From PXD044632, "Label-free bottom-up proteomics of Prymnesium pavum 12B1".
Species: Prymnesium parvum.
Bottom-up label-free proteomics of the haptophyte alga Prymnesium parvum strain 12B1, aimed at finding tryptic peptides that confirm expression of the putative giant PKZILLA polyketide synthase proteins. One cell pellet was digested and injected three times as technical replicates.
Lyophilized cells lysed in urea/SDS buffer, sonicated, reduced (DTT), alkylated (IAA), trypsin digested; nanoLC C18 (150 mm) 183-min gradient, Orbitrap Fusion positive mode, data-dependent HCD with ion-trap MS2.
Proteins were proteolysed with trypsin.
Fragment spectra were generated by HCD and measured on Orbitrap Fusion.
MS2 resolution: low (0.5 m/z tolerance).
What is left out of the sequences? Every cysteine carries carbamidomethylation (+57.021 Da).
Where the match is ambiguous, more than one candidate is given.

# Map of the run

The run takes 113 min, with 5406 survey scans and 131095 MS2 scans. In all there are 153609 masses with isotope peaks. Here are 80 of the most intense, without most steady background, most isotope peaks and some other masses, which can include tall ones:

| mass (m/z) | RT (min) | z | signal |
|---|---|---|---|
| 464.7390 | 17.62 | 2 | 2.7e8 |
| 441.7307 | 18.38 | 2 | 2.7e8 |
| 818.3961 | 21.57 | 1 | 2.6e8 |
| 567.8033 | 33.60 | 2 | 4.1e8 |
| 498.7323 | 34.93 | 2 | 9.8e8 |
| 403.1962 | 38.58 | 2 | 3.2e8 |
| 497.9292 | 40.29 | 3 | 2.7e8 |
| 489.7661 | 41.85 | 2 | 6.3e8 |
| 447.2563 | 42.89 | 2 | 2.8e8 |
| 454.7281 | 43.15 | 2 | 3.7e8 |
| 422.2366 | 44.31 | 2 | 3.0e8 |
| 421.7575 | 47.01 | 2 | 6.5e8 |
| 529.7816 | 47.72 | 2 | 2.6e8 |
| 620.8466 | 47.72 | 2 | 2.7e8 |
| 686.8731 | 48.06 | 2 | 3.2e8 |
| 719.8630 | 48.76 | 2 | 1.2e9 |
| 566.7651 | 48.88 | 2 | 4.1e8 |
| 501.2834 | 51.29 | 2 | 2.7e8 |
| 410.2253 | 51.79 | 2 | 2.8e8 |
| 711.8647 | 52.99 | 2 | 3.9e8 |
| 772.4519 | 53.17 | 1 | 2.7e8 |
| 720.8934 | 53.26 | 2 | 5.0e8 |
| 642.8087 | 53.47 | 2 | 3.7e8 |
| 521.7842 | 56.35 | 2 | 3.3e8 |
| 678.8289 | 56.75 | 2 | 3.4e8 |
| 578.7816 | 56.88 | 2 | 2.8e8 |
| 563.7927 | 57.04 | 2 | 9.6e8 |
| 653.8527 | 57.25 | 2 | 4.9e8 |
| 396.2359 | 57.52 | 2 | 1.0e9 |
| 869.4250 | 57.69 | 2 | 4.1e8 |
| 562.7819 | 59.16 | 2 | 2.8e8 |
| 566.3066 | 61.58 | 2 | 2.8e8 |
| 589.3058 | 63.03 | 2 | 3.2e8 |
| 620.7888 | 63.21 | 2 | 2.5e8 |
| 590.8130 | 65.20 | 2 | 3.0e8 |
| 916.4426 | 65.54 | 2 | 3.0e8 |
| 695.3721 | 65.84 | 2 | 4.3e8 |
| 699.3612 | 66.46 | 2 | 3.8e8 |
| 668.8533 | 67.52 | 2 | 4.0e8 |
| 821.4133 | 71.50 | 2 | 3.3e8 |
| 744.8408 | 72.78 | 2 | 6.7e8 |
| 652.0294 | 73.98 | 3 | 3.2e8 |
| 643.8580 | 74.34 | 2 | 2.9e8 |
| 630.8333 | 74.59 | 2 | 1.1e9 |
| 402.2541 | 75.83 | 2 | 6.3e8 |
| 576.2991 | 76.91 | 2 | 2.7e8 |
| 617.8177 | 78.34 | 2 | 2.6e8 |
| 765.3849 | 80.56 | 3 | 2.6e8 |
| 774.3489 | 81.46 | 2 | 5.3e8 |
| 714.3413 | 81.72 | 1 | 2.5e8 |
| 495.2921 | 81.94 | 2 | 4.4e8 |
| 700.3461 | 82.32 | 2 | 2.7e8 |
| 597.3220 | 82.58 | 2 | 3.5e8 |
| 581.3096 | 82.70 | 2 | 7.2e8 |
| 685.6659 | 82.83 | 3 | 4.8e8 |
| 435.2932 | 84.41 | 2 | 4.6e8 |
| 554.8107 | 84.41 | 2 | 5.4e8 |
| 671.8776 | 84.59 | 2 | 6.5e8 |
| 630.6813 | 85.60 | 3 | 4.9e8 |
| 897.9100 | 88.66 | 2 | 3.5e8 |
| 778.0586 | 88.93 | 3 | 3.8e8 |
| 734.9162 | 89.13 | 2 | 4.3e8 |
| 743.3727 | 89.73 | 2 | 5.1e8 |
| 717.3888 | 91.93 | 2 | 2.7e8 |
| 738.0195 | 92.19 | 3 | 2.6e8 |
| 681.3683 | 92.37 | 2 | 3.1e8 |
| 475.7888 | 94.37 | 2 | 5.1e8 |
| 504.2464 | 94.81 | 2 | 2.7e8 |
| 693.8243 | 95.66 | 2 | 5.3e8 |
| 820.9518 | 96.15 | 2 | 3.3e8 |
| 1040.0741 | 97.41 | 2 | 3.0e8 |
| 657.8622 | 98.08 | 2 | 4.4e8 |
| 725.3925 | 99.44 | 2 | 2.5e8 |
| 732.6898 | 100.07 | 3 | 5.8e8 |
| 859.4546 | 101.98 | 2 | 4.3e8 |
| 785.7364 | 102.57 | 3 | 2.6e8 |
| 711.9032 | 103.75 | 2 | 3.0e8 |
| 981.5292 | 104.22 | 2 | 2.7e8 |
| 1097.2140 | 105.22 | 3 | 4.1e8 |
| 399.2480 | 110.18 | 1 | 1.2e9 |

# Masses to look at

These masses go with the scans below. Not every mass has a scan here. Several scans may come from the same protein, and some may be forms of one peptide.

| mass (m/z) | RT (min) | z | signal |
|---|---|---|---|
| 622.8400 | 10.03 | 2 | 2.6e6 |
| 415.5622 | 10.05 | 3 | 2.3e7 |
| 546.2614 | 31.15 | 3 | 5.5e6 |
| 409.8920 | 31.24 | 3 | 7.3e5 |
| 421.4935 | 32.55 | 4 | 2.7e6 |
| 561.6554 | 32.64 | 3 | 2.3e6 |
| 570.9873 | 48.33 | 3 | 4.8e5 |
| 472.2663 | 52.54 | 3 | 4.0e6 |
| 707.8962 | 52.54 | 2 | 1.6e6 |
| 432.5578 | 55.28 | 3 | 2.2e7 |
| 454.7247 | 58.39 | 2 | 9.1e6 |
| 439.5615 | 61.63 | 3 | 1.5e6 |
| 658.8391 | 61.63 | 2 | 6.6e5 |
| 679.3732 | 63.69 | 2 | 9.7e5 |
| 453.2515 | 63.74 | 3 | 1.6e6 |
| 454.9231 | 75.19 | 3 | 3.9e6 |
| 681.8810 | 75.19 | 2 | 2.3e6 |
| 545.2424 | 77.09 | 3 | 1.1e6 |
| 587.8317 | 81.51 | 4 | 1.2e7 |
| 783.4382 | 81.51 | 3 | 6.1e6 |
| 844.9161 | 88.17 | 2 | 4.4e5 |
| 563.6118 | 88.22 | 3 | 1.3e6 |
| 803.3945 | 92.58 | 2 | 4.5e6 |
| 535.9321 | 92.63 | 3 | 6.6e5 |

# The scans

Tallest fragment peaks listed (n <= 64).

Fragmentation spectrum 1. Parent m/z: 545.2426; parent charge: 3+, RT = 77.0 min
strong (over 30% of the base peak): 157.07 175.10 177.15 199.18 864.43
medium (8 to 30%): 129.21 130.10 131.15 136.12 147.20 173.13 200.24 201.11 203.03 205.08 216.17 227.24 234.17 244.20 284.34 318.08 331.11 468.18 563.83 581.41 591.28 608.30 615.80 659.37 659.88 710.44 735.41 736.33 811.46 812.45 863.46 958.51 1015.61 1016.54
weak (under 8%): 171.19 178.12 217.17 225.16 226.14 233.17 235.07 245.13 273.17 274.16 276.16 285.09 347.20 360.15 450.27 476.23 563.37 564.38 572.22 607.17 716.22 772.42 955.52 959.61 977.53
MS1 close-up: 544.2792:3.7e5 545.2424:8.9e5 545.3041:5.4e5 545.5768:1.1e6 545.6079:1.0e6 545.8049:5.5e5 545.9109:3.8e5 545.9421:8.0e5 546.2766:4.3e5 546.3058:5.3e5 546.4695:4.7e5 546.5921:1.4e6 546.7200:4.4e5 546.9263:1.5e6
Best candidate: MAAAGSEPGEGKGGEER isolated at M+1 50%
Source protein: E1 ubiquitin-activating enzyme (AB1Y20_016609, A0AB34IAK8), if the peptide is right
Fragment assignments: {"y1-H2O": 157.07, "y1 or a2": 175.10, "b2": 203.03, "b3": 274.16, "b13-H2O²⁺": 563.37, "b13²⁺": 572.22, "b9": 772.42, "b11": 958.51, "b11 13C": 959.61, "y10": 1015.61, "y10 13C": 1016.54}

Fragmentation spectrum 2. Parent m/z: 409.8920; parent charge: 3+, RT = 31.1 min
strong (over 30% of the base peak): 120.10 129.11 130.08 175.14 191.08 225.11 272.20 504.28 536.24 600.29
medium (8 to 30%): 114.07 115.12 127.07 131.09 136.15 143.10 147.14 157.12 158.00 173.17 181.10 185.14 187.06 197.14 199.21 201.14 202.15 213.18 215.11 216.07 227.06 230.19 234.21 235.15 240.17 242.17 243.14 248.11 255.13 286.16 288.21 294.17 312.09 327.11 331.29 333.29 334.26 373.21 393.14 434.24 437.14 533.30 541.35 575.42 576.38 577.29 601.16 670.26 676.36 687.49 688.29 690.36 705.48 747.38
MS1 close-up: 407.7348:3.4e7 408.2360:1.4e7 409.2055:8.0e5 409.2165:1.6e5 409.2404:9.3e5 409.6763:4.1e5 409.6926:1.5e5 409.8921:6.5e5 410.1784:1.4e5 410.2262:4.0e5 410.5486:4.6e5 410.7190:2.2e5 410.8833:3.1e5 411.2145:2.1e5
Best candidate: SHSVLQSQLTK 75%
Source protein: SEC7 domain-containing protein (AB1Y20_019404, A0AB34JSI1), if the peptide is right
Fragment assignments: {"y1-H2O": 129.11, "y1": 147.14, "a2": 197.14, "b2": 225.11, "y2-H2O": 230.19, "y2": 248.11, "b3-H2O": 294.17, "b3": 312.09, "b8²⁺": 434.24, "b10²⁺": 541.35, "y5": 576.38, "y5 13C": 577.29}

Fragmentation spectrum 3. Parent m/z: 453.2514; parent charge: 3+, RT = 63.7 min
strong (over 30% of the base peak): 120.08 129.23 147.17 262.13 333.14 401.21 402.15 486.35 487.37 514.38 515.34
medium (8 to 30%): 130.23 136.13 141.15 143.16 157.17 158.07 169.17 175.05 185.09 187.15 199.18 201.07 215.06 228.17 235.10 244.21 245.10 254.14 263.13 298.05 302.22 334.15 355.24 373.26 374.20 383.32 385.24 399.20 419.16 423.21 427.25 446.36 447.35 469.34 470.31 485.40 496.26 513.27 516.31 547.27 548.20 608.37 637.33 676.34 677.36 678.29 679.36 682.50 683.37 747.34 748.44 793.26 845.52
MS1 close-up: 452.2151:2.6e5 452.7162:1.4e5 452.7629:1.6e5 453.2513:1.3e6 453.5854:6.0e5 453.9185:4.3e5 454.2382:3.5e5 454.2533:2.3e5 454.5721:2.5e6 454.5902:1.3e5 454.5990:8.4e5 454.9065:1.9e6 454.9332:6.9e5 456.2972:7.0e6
Best candidate: RPFLPAETLADK 99%
Source protein: Uncharacterized protein (AB1Y20_021749, A0AB34JN38)
Fragment assignments: {"immonium F": 120.08, "a1 or y1-H2O": 129.23, "y1": 147.17, "b3²⁺": 201.07, "b2": 254.14, "y2": 262.13, "y3": 333.14, "a3": 373.26, "b3": 401.21, "y8²⁺": 423.21, "y4": 446.36, "a4": 486.35, "b4-H2O": 496.26, "b9²⁺": 513.27, "b4": 514.38, "y5": 547.27, "y6": 676.34, "y7": 747.34}

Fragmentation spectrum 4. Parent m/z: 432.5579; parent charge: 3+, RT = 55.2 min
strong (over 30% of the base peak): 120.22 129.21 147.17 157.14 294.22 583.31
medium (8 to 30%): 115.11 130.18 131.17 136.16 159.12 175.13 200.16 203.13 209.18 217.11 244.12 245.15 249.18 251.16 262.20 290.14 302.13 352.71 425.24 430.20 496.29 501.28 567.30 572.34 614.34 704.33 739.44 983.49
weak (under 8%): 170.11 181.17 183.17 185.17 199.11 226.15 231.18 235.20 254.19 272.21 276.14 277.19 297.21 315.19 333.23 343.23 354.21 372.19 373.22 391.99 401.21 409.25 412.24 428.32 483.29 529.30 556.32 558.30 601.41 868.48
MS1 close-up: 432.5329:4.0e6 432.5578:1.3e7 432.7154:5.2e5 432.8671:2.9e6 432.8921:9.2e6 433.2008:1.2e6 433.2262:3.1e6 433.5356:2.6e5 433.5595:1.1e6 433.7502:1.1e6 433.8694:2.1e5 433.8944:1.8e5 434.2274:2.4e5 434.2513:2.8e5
Best candidate: IAKDEGVSAMFK 99%
Source protein: ADP/ATP translocase (E6Y2P6)
Fragment assignments: {"immonium F": 120.22, "y1-H2O": 129.21, "y1": 147.17, "a2": 157.14, "b2": 185.17, "y2-H2O": 276.14, "y2": 294.22, "y3": 425.24, "b4": 428.32, "y9-H2O²⁺": 483.29, "y4": 496.29, "a5": 529.30, "y10²⁺": 556.32, "y5": 583.31, "b6": 614.34, "y7": 739.44, "y8": 868.48, "y9": 983.49}

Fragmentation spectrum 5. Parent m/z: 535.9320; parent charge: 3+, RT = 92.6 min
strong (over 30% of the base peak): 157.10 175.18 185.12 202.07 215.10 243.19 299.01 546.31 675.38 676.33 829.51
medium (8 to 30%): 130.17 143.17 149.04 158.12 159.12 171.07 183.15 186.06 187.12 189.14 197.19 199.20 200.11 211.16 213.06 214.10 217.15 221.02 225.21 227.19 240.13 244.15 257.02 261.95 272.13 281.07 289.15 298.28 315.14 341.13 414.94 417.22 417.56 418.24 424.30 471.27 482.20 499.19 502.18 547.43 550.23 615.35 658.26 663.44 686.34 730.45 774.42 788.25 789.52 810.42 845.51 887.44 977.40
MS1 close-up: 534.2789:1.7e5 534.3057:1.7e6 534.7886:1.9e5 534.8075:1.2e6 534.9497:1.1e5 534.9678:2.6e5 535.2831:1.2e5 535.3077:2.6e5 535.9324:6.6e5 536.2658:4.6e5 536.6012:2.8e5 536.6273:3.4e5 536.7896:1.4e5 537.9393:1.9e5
Best candidate: ALSNLMSTLEEQNR 99%
Source protein: S1 motif domain-containing protein (AB1Y20_001434, A0AB34KBN9)
Fragment assignments: {"y1-H2O or a2": 157.10, "y1": 175.18, "b2": 185.12, "b3 or y2-NH3": 272.13, "y2": 289.15, "y3": 417.22, "y4": 546.31, "y5": 675.38, "y5 13C": 676.33}

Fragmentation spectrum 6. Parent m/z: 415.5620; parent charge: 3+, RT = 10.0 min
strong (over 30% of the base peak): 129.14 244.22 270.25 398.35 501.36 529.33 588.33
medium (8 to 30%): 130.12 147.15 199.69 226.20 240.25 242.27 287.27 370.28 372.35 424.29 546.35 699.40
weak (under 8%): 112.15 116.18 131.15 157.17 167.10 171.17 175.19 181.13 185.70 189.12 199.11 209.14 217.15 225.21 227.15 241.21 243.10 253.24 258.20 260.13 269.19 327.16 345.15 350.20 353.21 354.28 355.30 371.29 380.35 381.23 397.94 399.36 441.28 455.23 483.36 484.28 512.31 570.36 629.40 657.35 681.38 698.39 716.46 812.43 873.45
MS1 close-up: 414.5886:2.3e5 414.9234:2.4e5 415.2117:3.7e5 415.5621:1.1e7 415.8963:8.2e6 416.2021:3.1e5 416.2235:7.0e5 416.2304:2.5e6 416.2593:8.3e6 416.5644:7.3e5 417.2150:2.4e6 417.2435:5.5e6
Best candidate: RLQMQSEKPK 99%
Source protein: ADP/ATP translocase (E6Y2P6)
Fragment assignments: {"a1 or y1-H2O": 129.14, "y1": 147.15, "b3²⁺": 199.69, "y2-H2O": 226.20, "a2": 242.27, "y2": 244.22, "b2-NH3": 253.24, "b2": 270.25, "y3-H2O": 354.28, "a3": 370.28, "y3": 372.35, "b3-NH3": 381.23, "b3": 398.35, "b3 13C": 399.36, "y7²⁺": 424.29, "y4-H2O": 483.36, "y4-NH3": 484.28, "y4": 501.36, "b4-NH3": 512.31, "b4": 529.33, "y5": 588.33, "b5": 657.35, "y6-NH3": 699.40, "y6": 716.46, "b7": 873.45}

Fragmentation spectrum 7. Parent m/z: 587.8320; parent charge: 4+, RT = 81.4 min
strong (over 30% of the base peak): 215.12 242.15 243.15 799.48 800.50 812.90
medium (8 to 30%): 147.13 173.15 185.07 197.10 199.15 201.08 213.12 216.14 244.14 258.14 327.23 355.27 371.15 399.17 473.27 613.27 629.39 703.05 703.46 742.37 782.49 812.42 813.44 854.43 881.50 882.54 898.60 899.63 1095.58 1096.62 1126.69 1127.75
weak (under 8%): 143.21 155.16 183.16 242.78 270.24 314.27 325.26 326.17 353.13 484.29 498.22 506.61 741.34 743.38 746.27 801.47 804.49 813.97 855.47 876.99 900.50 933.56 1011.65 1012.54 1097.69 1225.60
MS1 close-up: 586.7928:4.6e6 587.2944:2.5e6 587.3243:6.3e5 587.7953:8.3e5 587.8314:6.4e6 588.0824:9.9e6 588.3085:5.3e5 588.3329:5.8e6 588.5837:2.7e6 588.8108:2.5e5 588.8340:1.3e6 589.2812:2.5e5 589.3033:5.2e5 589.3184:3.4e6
Best candidate: IEAGIIKPGDEVDIVGIRPTQK 99%
Source protein: Elongation factor Tu (AB1Y20_009925, A0AB34K1T4)
Fragment assignments: {"y1": 147.13, "a2": 215.12, "b2": 243.15, "y2-NH3": 258.14, "b3": 314.27, "b4-H2O": 353.13, "b4": 371.15, "y4": 473.27, "b5": 484.29, "y11²⁺": 613.27, "y5": 629.39, "y20³⁺": 703.05, "y6": 742.37, "y6 13C": 743.38, "y7-NH3": 782.49, "y7": 799.48, "y15²⁺": 812.90, "y8-NH3": 881.50, "y8-NH3 13C": 882.54, "y8": 898.60, "y9": 1011.65, "y10": 1126.69, "y10 13C": 1127.75, "y11": 1225.60}

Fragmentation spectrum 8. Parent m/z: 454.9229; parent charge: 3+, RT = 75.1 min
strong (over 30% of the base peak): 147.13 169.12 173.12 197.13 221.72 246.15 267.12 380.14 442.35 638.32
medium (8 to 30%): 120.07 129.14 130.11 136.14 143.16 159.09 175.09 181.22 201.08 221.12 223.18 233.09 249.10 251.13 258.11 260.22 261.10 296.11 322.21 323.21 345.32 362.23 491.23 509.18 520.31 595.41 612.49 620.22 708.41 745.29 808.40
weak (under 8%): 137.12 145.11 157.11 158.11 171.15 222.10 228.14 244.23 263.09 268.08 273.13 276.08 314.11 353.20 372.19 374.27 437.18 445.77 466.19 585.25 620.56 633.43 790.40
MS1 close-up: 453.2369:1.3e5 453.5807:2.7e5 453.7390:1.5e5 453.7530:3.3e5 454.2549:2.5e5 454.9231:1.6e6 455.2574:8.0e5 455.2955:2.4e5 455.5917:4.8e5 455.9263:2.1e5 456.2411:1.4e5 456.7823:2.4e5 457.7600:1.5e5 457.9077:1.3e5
Best candidate: EHLEELGIPVVK 99%
Source protein: Glucose-methanol-choline oxidoreductase N-terminal domain-containing protein (AB1Y20_016474, A0AB34IGA6)
Fragment assignments: {"y1-H2O": 129.14, "y1": 147.13, "y3²⁺": 173.12, "y4²⁺": 221.72, "y2-H2O": 228.14, "y2": 246.15, "b2-H2O": 249.10, "b2": 267.12, "y3": 345.32, "b3-H2O": 362.23, "b3": 380.14, "y4": 442.35, "b4-H2O": 491.23, "b4": 509.18, "y6-NH3": 595.41, "y6": 612.49, "b5-H2O": 620.22, "b5": 638.32, "b7-H2O": 790.40, "b7": 808.40}

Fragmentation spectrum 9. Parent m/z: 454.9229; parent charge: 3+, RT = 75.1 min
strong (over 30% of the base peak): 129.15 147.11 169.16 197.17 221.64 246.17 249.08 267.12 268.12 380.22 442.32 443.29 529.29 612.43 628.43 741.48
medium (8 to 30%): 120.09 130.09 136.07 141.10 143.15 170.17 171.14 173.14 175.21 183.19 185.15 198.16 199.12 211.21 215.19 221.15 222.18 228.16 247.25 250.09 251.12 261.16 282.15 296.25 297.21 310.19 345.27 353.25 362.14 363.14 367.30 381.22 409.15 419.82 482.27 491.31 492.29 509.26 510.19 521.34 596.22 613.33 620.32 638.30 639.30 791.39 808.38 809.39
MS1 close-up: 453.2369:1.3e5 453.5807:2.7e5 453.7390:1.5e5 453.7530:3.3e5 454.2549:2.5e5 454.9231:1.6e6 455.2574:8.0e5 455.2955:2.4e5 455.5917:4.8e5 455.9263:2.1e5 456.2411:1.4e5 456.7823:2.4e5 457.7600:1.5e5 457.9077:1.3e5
Same precursor as scan 8 and at about the same time. Recurring here: that scan's b7, y1, y2, y3, y3²⁺, y4, y4²⁺ and y6.
Best candidate: EHLEELGIPVVK 99%
Source protein: Glucose-methanol-choline oxidoreductase N-terminal domain-containing protein (AB1Y20_016474, A0AB34IGA6)
Fragment assignments: {"y1-H2O": 129.15, "y1": 147.11, "y3²⁺": 173.14, "y4²⁺": 221.64, "y2-H2O": 228.16, "y2": 246.17, "b2-H2O": 249.08, "b2": 267.12, "y3": 345.27, "b3": 380.22, "y4": 442.32, "y9²⁺": 492.29, "b4": 509.26, "y6": 612.43, "b5-H2O": 620.32, "b5": 638.30, "b7": 808.38}

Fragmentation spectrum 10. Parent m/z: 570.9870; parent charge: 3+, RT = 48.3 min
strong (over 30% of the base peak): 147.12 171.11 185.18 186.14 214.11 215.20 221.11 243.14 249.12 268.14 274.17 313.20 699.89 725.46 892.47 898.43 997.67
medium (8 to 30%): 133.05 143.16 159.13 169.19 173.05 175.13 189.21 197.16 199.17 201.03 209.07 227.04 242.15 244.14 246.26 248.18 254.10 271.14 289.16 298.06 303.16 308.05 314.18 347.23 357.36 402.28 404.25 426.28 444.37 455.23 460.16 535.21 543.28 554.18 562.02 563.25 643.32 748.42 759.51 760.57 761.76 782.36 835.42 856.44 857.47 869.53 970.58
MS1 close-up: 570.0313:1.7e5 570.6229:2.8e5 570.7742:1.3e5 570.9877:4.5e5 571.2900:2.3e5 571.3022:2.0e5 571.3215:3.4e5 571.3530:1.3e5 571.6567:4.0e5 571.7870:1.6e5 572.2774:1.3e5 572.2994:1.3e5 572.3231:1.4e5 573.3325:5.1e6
Best candidate: (fo)-GQVLCKPNTIKPVTK 90%
Source protein: Elongation factor Tu (AB1Y20_009925, A0AB34K1T4)
Fragment assignments: {"y1": 147.12, "a2": 186.14, "b2": 214.11, "y2": 248.18, "b3": 313.20, "y3": 347.23, "b4": 426.28, "y4": 444.37, "y10²⁺": 563.25, "y11²⁺": 643.32, "y12²⁺": 699.89, "y9": 997.67}

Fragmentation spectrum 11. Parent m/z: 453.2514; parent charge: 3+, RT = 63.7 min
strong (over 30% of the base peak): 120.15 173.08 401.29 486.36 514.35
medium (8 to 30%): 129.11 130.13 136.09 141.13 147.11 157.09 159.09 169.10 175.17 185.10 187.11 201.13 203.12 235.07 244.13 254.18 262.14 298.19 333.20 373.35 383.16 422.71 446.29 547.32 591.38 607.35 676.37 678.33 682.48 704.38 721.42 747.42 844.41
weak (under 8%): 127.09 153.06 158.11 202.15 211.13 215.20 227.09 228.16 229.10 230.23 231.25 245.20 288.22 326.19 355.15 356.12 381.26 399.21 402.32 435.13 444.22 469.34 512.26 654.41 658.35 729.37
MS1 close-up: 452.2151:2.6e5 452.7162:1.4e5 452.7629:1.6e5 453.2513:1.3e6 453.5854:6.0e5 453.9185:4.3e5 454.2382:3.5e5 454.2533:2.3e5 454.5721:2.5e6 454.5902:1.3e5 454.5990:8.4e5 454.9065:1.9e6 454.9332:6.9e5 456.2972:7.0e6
Same precursor as scan 3 and at about the same time. The peaks in common include scan 3's y1, y2, y3, y4, y5, y6, y7 and y8²⁺.
Best candidate: RPFLPAETLADK 99%
Source protein: Uncharacterized protein (AB1Y20_021749, A0AB34JN38)
Fragment assignments: {"immonium F": 120.15, "a1 or y1-H2O": 129.11, "y1": 147.11, "b3²⁺": 201.13, "y2-H2O": 244.13, "b2": 254.18, "y2": 262.14, "y3": 333.20, "a3": 373.35, "b3-H2O": 383.16, "b3": 401.29, "b3 13C": 402.32, "y8²⁺": 422.71, "y4": 446.29, "a4": 486.36, "b4": 514.35, "y5": 547.32, "y6-H2O": 658.35, "y6": 676.37, "b6": 682.48, "y7-H2O": 729.37, "y7": 747.42, "y8": 844.41}

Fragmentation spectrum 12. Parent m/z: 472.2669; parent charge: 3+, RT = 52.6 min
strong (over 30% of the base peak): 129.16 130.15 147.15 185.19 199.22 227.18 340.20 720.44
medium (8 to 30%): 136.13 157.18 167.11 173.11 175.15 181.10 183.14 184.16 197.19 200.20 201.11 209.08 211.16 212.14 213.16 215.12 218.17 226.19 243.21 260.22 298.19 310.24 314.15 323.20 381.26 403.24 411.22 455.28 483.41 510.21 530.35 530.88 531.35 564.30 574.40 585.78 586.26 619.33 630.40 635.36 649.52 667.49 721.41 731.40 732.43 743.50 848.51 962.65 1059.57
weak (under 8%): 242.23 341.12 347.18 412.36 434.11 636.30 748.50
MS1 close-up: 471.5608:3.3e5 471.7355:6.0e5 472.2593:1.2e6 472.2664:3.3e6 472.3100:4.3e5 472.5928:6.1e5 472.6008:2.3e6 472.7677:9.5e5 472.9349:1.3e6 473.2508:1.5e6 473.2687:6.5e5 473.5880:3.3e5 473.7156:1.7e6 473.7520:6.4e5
Best candidate: LLEPNKPIEAYK 99%
Source protein: E1 ubiquitin-activating enzyme (AB1Y20_016609, A0AB34IAK8)
Fragment assignments: {"y1-H2O": 129.16, "immonium Y": 136.13, "y1": 147.15, "a2": 199.22, "b2": 227.18, "y2": 310.24, "y3": 381.26, "y4": 510.21, "y9²⁺": 530.35, "y6": 720.44, "y6 13C": 721.41, "y7": 848.51, "y8": 962.65, "y9": 1059.57}

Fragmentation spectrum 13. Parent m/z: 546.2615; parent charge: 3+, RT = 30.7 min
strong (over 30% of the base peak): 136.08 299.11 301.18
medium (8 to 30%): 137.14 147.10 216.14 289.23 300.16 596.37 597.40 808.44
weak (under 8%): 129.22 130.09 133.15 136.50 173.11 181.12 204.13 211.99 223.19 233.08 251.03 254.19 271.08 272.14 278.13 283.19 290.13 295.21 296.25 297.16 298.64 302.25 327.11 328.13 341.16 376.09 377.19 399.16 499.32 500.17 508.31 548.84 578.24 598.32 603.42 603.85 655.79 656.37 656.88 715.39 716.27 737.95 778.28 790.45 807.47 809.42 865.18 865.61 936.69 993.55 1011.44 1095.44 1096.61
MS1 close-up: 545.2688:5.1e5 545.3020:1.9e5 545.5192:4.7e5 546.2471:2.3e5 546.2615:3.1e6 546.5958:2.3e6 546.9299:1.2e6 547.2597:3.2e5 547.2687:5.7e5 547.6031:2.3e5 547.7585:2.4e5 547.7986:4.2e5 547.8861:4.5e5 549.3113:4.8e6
Best candidate: YYSQCKPNPPTPGK 99%
Source protein: CBM1 domain-containing protein (AB1Y20_011155, A0AB34IM24)
Fragment assignments: {"immonium Y": 136.08, "y1": 147.10, "y2": 204.13, "y6²⁺": 298.64, "a2": 299.11, "y3": 301.18, "b2": 327.11, "y5": 499.32, "y6": 596.37, "y12²⁺": 655.79, "y8": 807.47, "y10": 1095.44}

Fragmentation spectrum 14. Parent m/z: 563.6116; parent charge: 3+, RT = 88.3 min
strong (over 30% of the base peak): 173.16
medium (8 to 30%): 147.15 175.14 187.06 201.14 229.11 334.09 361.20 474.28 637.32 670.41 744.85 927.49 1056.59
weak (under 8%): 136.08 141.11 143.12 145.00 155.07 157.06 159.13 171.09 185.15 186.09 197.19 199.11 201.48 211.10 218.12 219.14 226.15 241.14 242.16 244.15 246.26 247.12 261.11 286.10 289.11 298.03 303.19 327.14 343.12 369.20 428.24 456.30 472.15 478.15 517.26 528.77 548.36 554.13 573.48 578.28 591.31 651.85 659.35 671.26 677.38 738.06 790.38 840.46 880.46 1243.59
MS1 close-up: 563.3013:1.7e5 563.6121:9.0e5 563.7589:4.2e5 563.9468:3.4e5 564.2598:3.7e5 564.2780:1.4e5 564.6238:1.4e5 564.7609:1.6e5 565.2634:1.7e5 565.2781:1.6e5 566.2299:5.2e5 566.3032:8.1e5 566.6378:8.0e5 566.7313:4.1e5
Best candidate: TVGEFVEHMDQLGVK 99%
Source protein: OBG-type G domain-containing protein (AB1Y20_019055, A0AB34JU22)
Fragment assignments: {"y1": 147.15, "a2": 173.16, "b2": 201.14, "y2-NH3": 229.11, "y2": 246.26, "y3": 303.19, "b4-H2O": 369.20, "y9²⁺": 528.77, "b10²⁺": 573.48, "y10²⁺": 578.28, "b11²⁺": 637.32, "y11²⁺": 651.85, "y6": 659.35, "y13²⁺": 744.85, "y7": 790.38, "y8": 927.49, "y9": 1056.59}

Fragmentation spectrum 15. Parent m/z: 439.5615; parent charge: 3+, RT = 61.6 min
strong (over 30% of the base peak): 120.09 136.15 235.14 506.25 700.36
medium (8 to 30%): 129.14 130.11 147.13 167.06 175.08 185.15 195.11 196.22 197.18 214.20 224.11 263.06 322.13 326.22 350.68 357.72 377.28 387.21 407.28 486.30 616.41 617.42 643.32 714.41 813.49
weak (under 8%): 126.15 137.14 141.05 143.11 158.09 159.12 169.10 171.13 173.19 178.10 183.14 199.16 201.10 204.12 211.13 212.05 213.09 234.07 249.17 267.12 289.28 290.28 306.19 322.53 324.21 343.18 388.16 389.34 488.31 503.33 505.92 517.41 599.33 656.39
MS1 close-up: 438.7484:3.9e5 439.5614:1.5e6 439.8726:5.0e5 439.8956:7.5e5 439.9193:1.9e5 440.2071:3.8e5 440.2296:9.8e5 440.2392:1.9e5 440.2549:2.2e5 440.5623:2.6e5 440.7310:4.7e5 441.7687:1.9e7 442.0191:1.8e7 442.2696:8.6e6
Best candidate: QLYVLGHEAMR 99%
Source protein: E1 ubiquitin-activating enzyme (AB1Y20_016609, A0AB34IAK8)
Fragment assignments: {"immonium Y": 136.15, "y1-NH3": 158.09, "y1": 175.08, "a2": 214.20, "b2-H2O": 224.11, "y2": 306.19, "y5²⁺": 322.13, "y6²⁺": 350.68, "y3": 377.28, "b3-H2O": 387.21, "b3-H2O 13C": 388.16, "y7²⁺": 407.28, "b4-H2O": 486.30, "y4-H2O": 488.31, "y4": 506.25, "b5": 617.42, "y5": 643.32, "b6-H2O": 656.39, "y6": 700.36, "y7": 813.49}

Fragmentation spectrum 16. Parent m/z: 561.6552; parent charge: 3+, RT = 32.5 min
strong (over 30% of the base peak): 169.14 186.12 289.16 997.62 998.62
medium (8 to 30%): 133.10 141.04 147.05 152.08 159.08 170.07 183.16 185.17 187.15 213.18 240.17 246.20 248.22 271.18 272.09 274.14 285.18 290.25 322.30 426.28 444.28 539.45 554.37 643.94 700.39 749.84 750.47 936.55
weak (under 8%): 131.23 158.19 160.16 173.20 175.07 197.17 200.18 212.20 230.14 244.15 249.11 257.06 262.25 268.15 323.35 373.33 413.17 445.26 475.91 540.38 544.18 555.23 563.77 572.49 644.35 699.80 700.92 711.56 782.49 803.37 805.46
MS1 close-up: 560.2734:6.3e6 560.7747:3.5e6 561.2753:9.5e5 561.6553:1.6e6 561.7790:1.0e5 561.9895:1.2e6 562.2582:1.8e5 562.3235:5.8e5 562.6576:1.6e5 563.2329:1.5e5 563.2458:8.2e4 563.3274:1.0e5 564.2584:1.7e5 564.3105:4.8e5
Compared with scan 10, the neutral mass is about 28.00 Da lighter. Recurring here: that scan's y1, y2, y4, y9 and y12²⁺. Shifted by that mass: scan 10's b2 to 186.12, b3 to 285.18.
Best candidate: GQVLCKPNTIKPVTK 99%
Source protein: Elongation factor Tu (AB1Y20_009925, A0AB34K1T4)
Fragment assignments: {"y1": 147.05, "a2": 158.19, "b2-NH3": 169.14, "b2": 186.12, "y2-H2O": 230.14, "y2": 248.22, "b3-NH3": 268.15, "b3": 285.18, "y4-H2O": 426.28, "y4": 444.28, "y4 13C": 445.26, "y5-H2O or y10-H2O²⁺": 554.37, "y5": 572.49, "y12²⁺": 700.39, "y13²⁺": 749.84, "y9": 997.62, "b9": 998.62}

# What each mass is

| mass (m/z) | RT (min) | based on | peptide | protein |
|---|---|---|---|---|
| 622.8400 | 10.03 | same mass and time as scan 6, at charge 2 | RLQMQSEKPK | ADP/ATP translocase (E6Y2P6) |
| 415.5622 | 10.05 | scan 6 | RLQMQSEKPK | ADP/ATP translocase (E6Y2P6) |
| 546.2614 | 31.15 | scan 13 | YYSQCKPNPPTPGK | CBM1 domain-containing protein (A0AB34IM24) |
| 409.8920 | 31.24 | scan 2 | SHSVLQSQLTK (uncertain) | SEC7 domain-containing protein (A0AB34JSI1), if the peptide is right |
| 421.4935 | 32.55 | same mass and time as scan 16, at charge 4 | GQVLCKPNTIKPVTK | Elongation factor Tu (A0AB34K1T4) |
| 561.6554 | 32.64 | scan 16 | GQVLCKPNTIKPVTK | Elongation factor Tu (A0AB34K1T4) |
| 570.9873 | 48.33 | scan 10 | (fo)-GQVLCKPNTIKPVTK | Elongation factor Tu (A0AB34K1T4) |
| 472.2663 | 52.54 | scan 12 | LLEPNKPIEAYK | E1 ubiquitin-activating enzyme (A0AB34IAK8) |
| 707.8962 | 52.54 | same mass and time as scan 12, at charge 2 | LLEPNKPIEAYK | E1 ubiquitin-activating enzyme (A0AB34IAK8) |
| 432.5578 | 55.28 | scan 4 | IAKDEGVSAMFK | ADP/ATP translocase (E6Y2P6) |
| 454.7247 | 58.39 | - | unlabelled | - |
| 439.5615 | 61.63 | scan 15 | QLYVLGHEAMR | E1 ubiquitin-activating enzyme (A0AB34IAK8) |
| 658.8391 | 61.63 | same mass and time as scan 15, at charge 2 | QLYVLGHEAMR | E1 ubiquitin-activating enzyme (A0AB34IAK8) |
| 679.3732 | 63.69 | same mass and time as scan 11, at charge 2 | RPFLPAETLADK | Uncharacterized protein (A0AB34JN38) |
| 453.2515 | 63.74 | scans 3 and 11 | RPFLPAETLADK | Uncharacterized protein (A0AB34JN38) |
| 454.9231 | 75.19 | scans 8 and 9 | EHLEELGIPVVK | Glucose-methanol-choline oxidoreductase N-terminal domain-containing protein (A0AB34IGA6) |
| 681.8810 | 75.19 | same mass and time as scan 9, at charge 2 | EHLEELGIPVVK | Glucose-methanol-choline oxidoreductase N-terminal domain-containing protein (A0AB34IGA6) |
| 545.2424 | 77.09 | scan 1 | MAAAGSEPGEGKGGEER isolated at M+1 (uncertain) | E1 ubiquitin-activating enzyme (A0AB34IAK8), if the peptide is right |
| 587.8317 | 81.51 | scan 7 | IEAGIIKPGDEVDIVGIRPTQK | Elongation factor Tu (A0AB34K1T4) |
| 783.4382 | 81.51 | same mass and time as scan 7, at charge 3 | IEAGIIKPGDEVDIVGIRPTQK | Elongation factor Tu (A0AB34K1T4) |
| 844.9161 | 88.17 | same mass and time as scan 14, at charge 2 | TVGEFVEHMDQLGVK | OBG-type G domain-containing protein (A0AB34JU22) |
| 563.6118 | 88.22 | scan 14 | TVGEFVEHMDQLGVK | OBG-type G domain-containing protein (A0AB34JU22) |
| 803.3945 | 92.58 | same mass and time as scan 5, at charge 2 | ALSNLMSTLEEQNR | S1 motif domain-containing protein (A0AB34KBN9) |
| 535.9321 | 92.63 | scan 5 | ALSNLMSTLEEQNR | S1 motif domain-containing protein (A0AB34KBN9) |

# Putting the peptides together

- Scans 4 and 6: 2 peptides of ADP/ATP translocase (E6Y2P6). These scans cover residues 302-311 and 326-337 of its 365 residues.
- Scans 7, 10 and 16: 2 peptides of Elongation factor Tu (AB1Y20_009925, A0AB34K1T4). These scans cover residues 288-309 and 346-360 of its 449 residues.
- Scans 12 and 15: 2 peptides of E1 ubiquitin-activating enzyme (AB1Y20_016609, A0AB34IAK8). These scans cover residues 72-82 and 926-937 of its 1084 residues. Scan 1 may belong here too.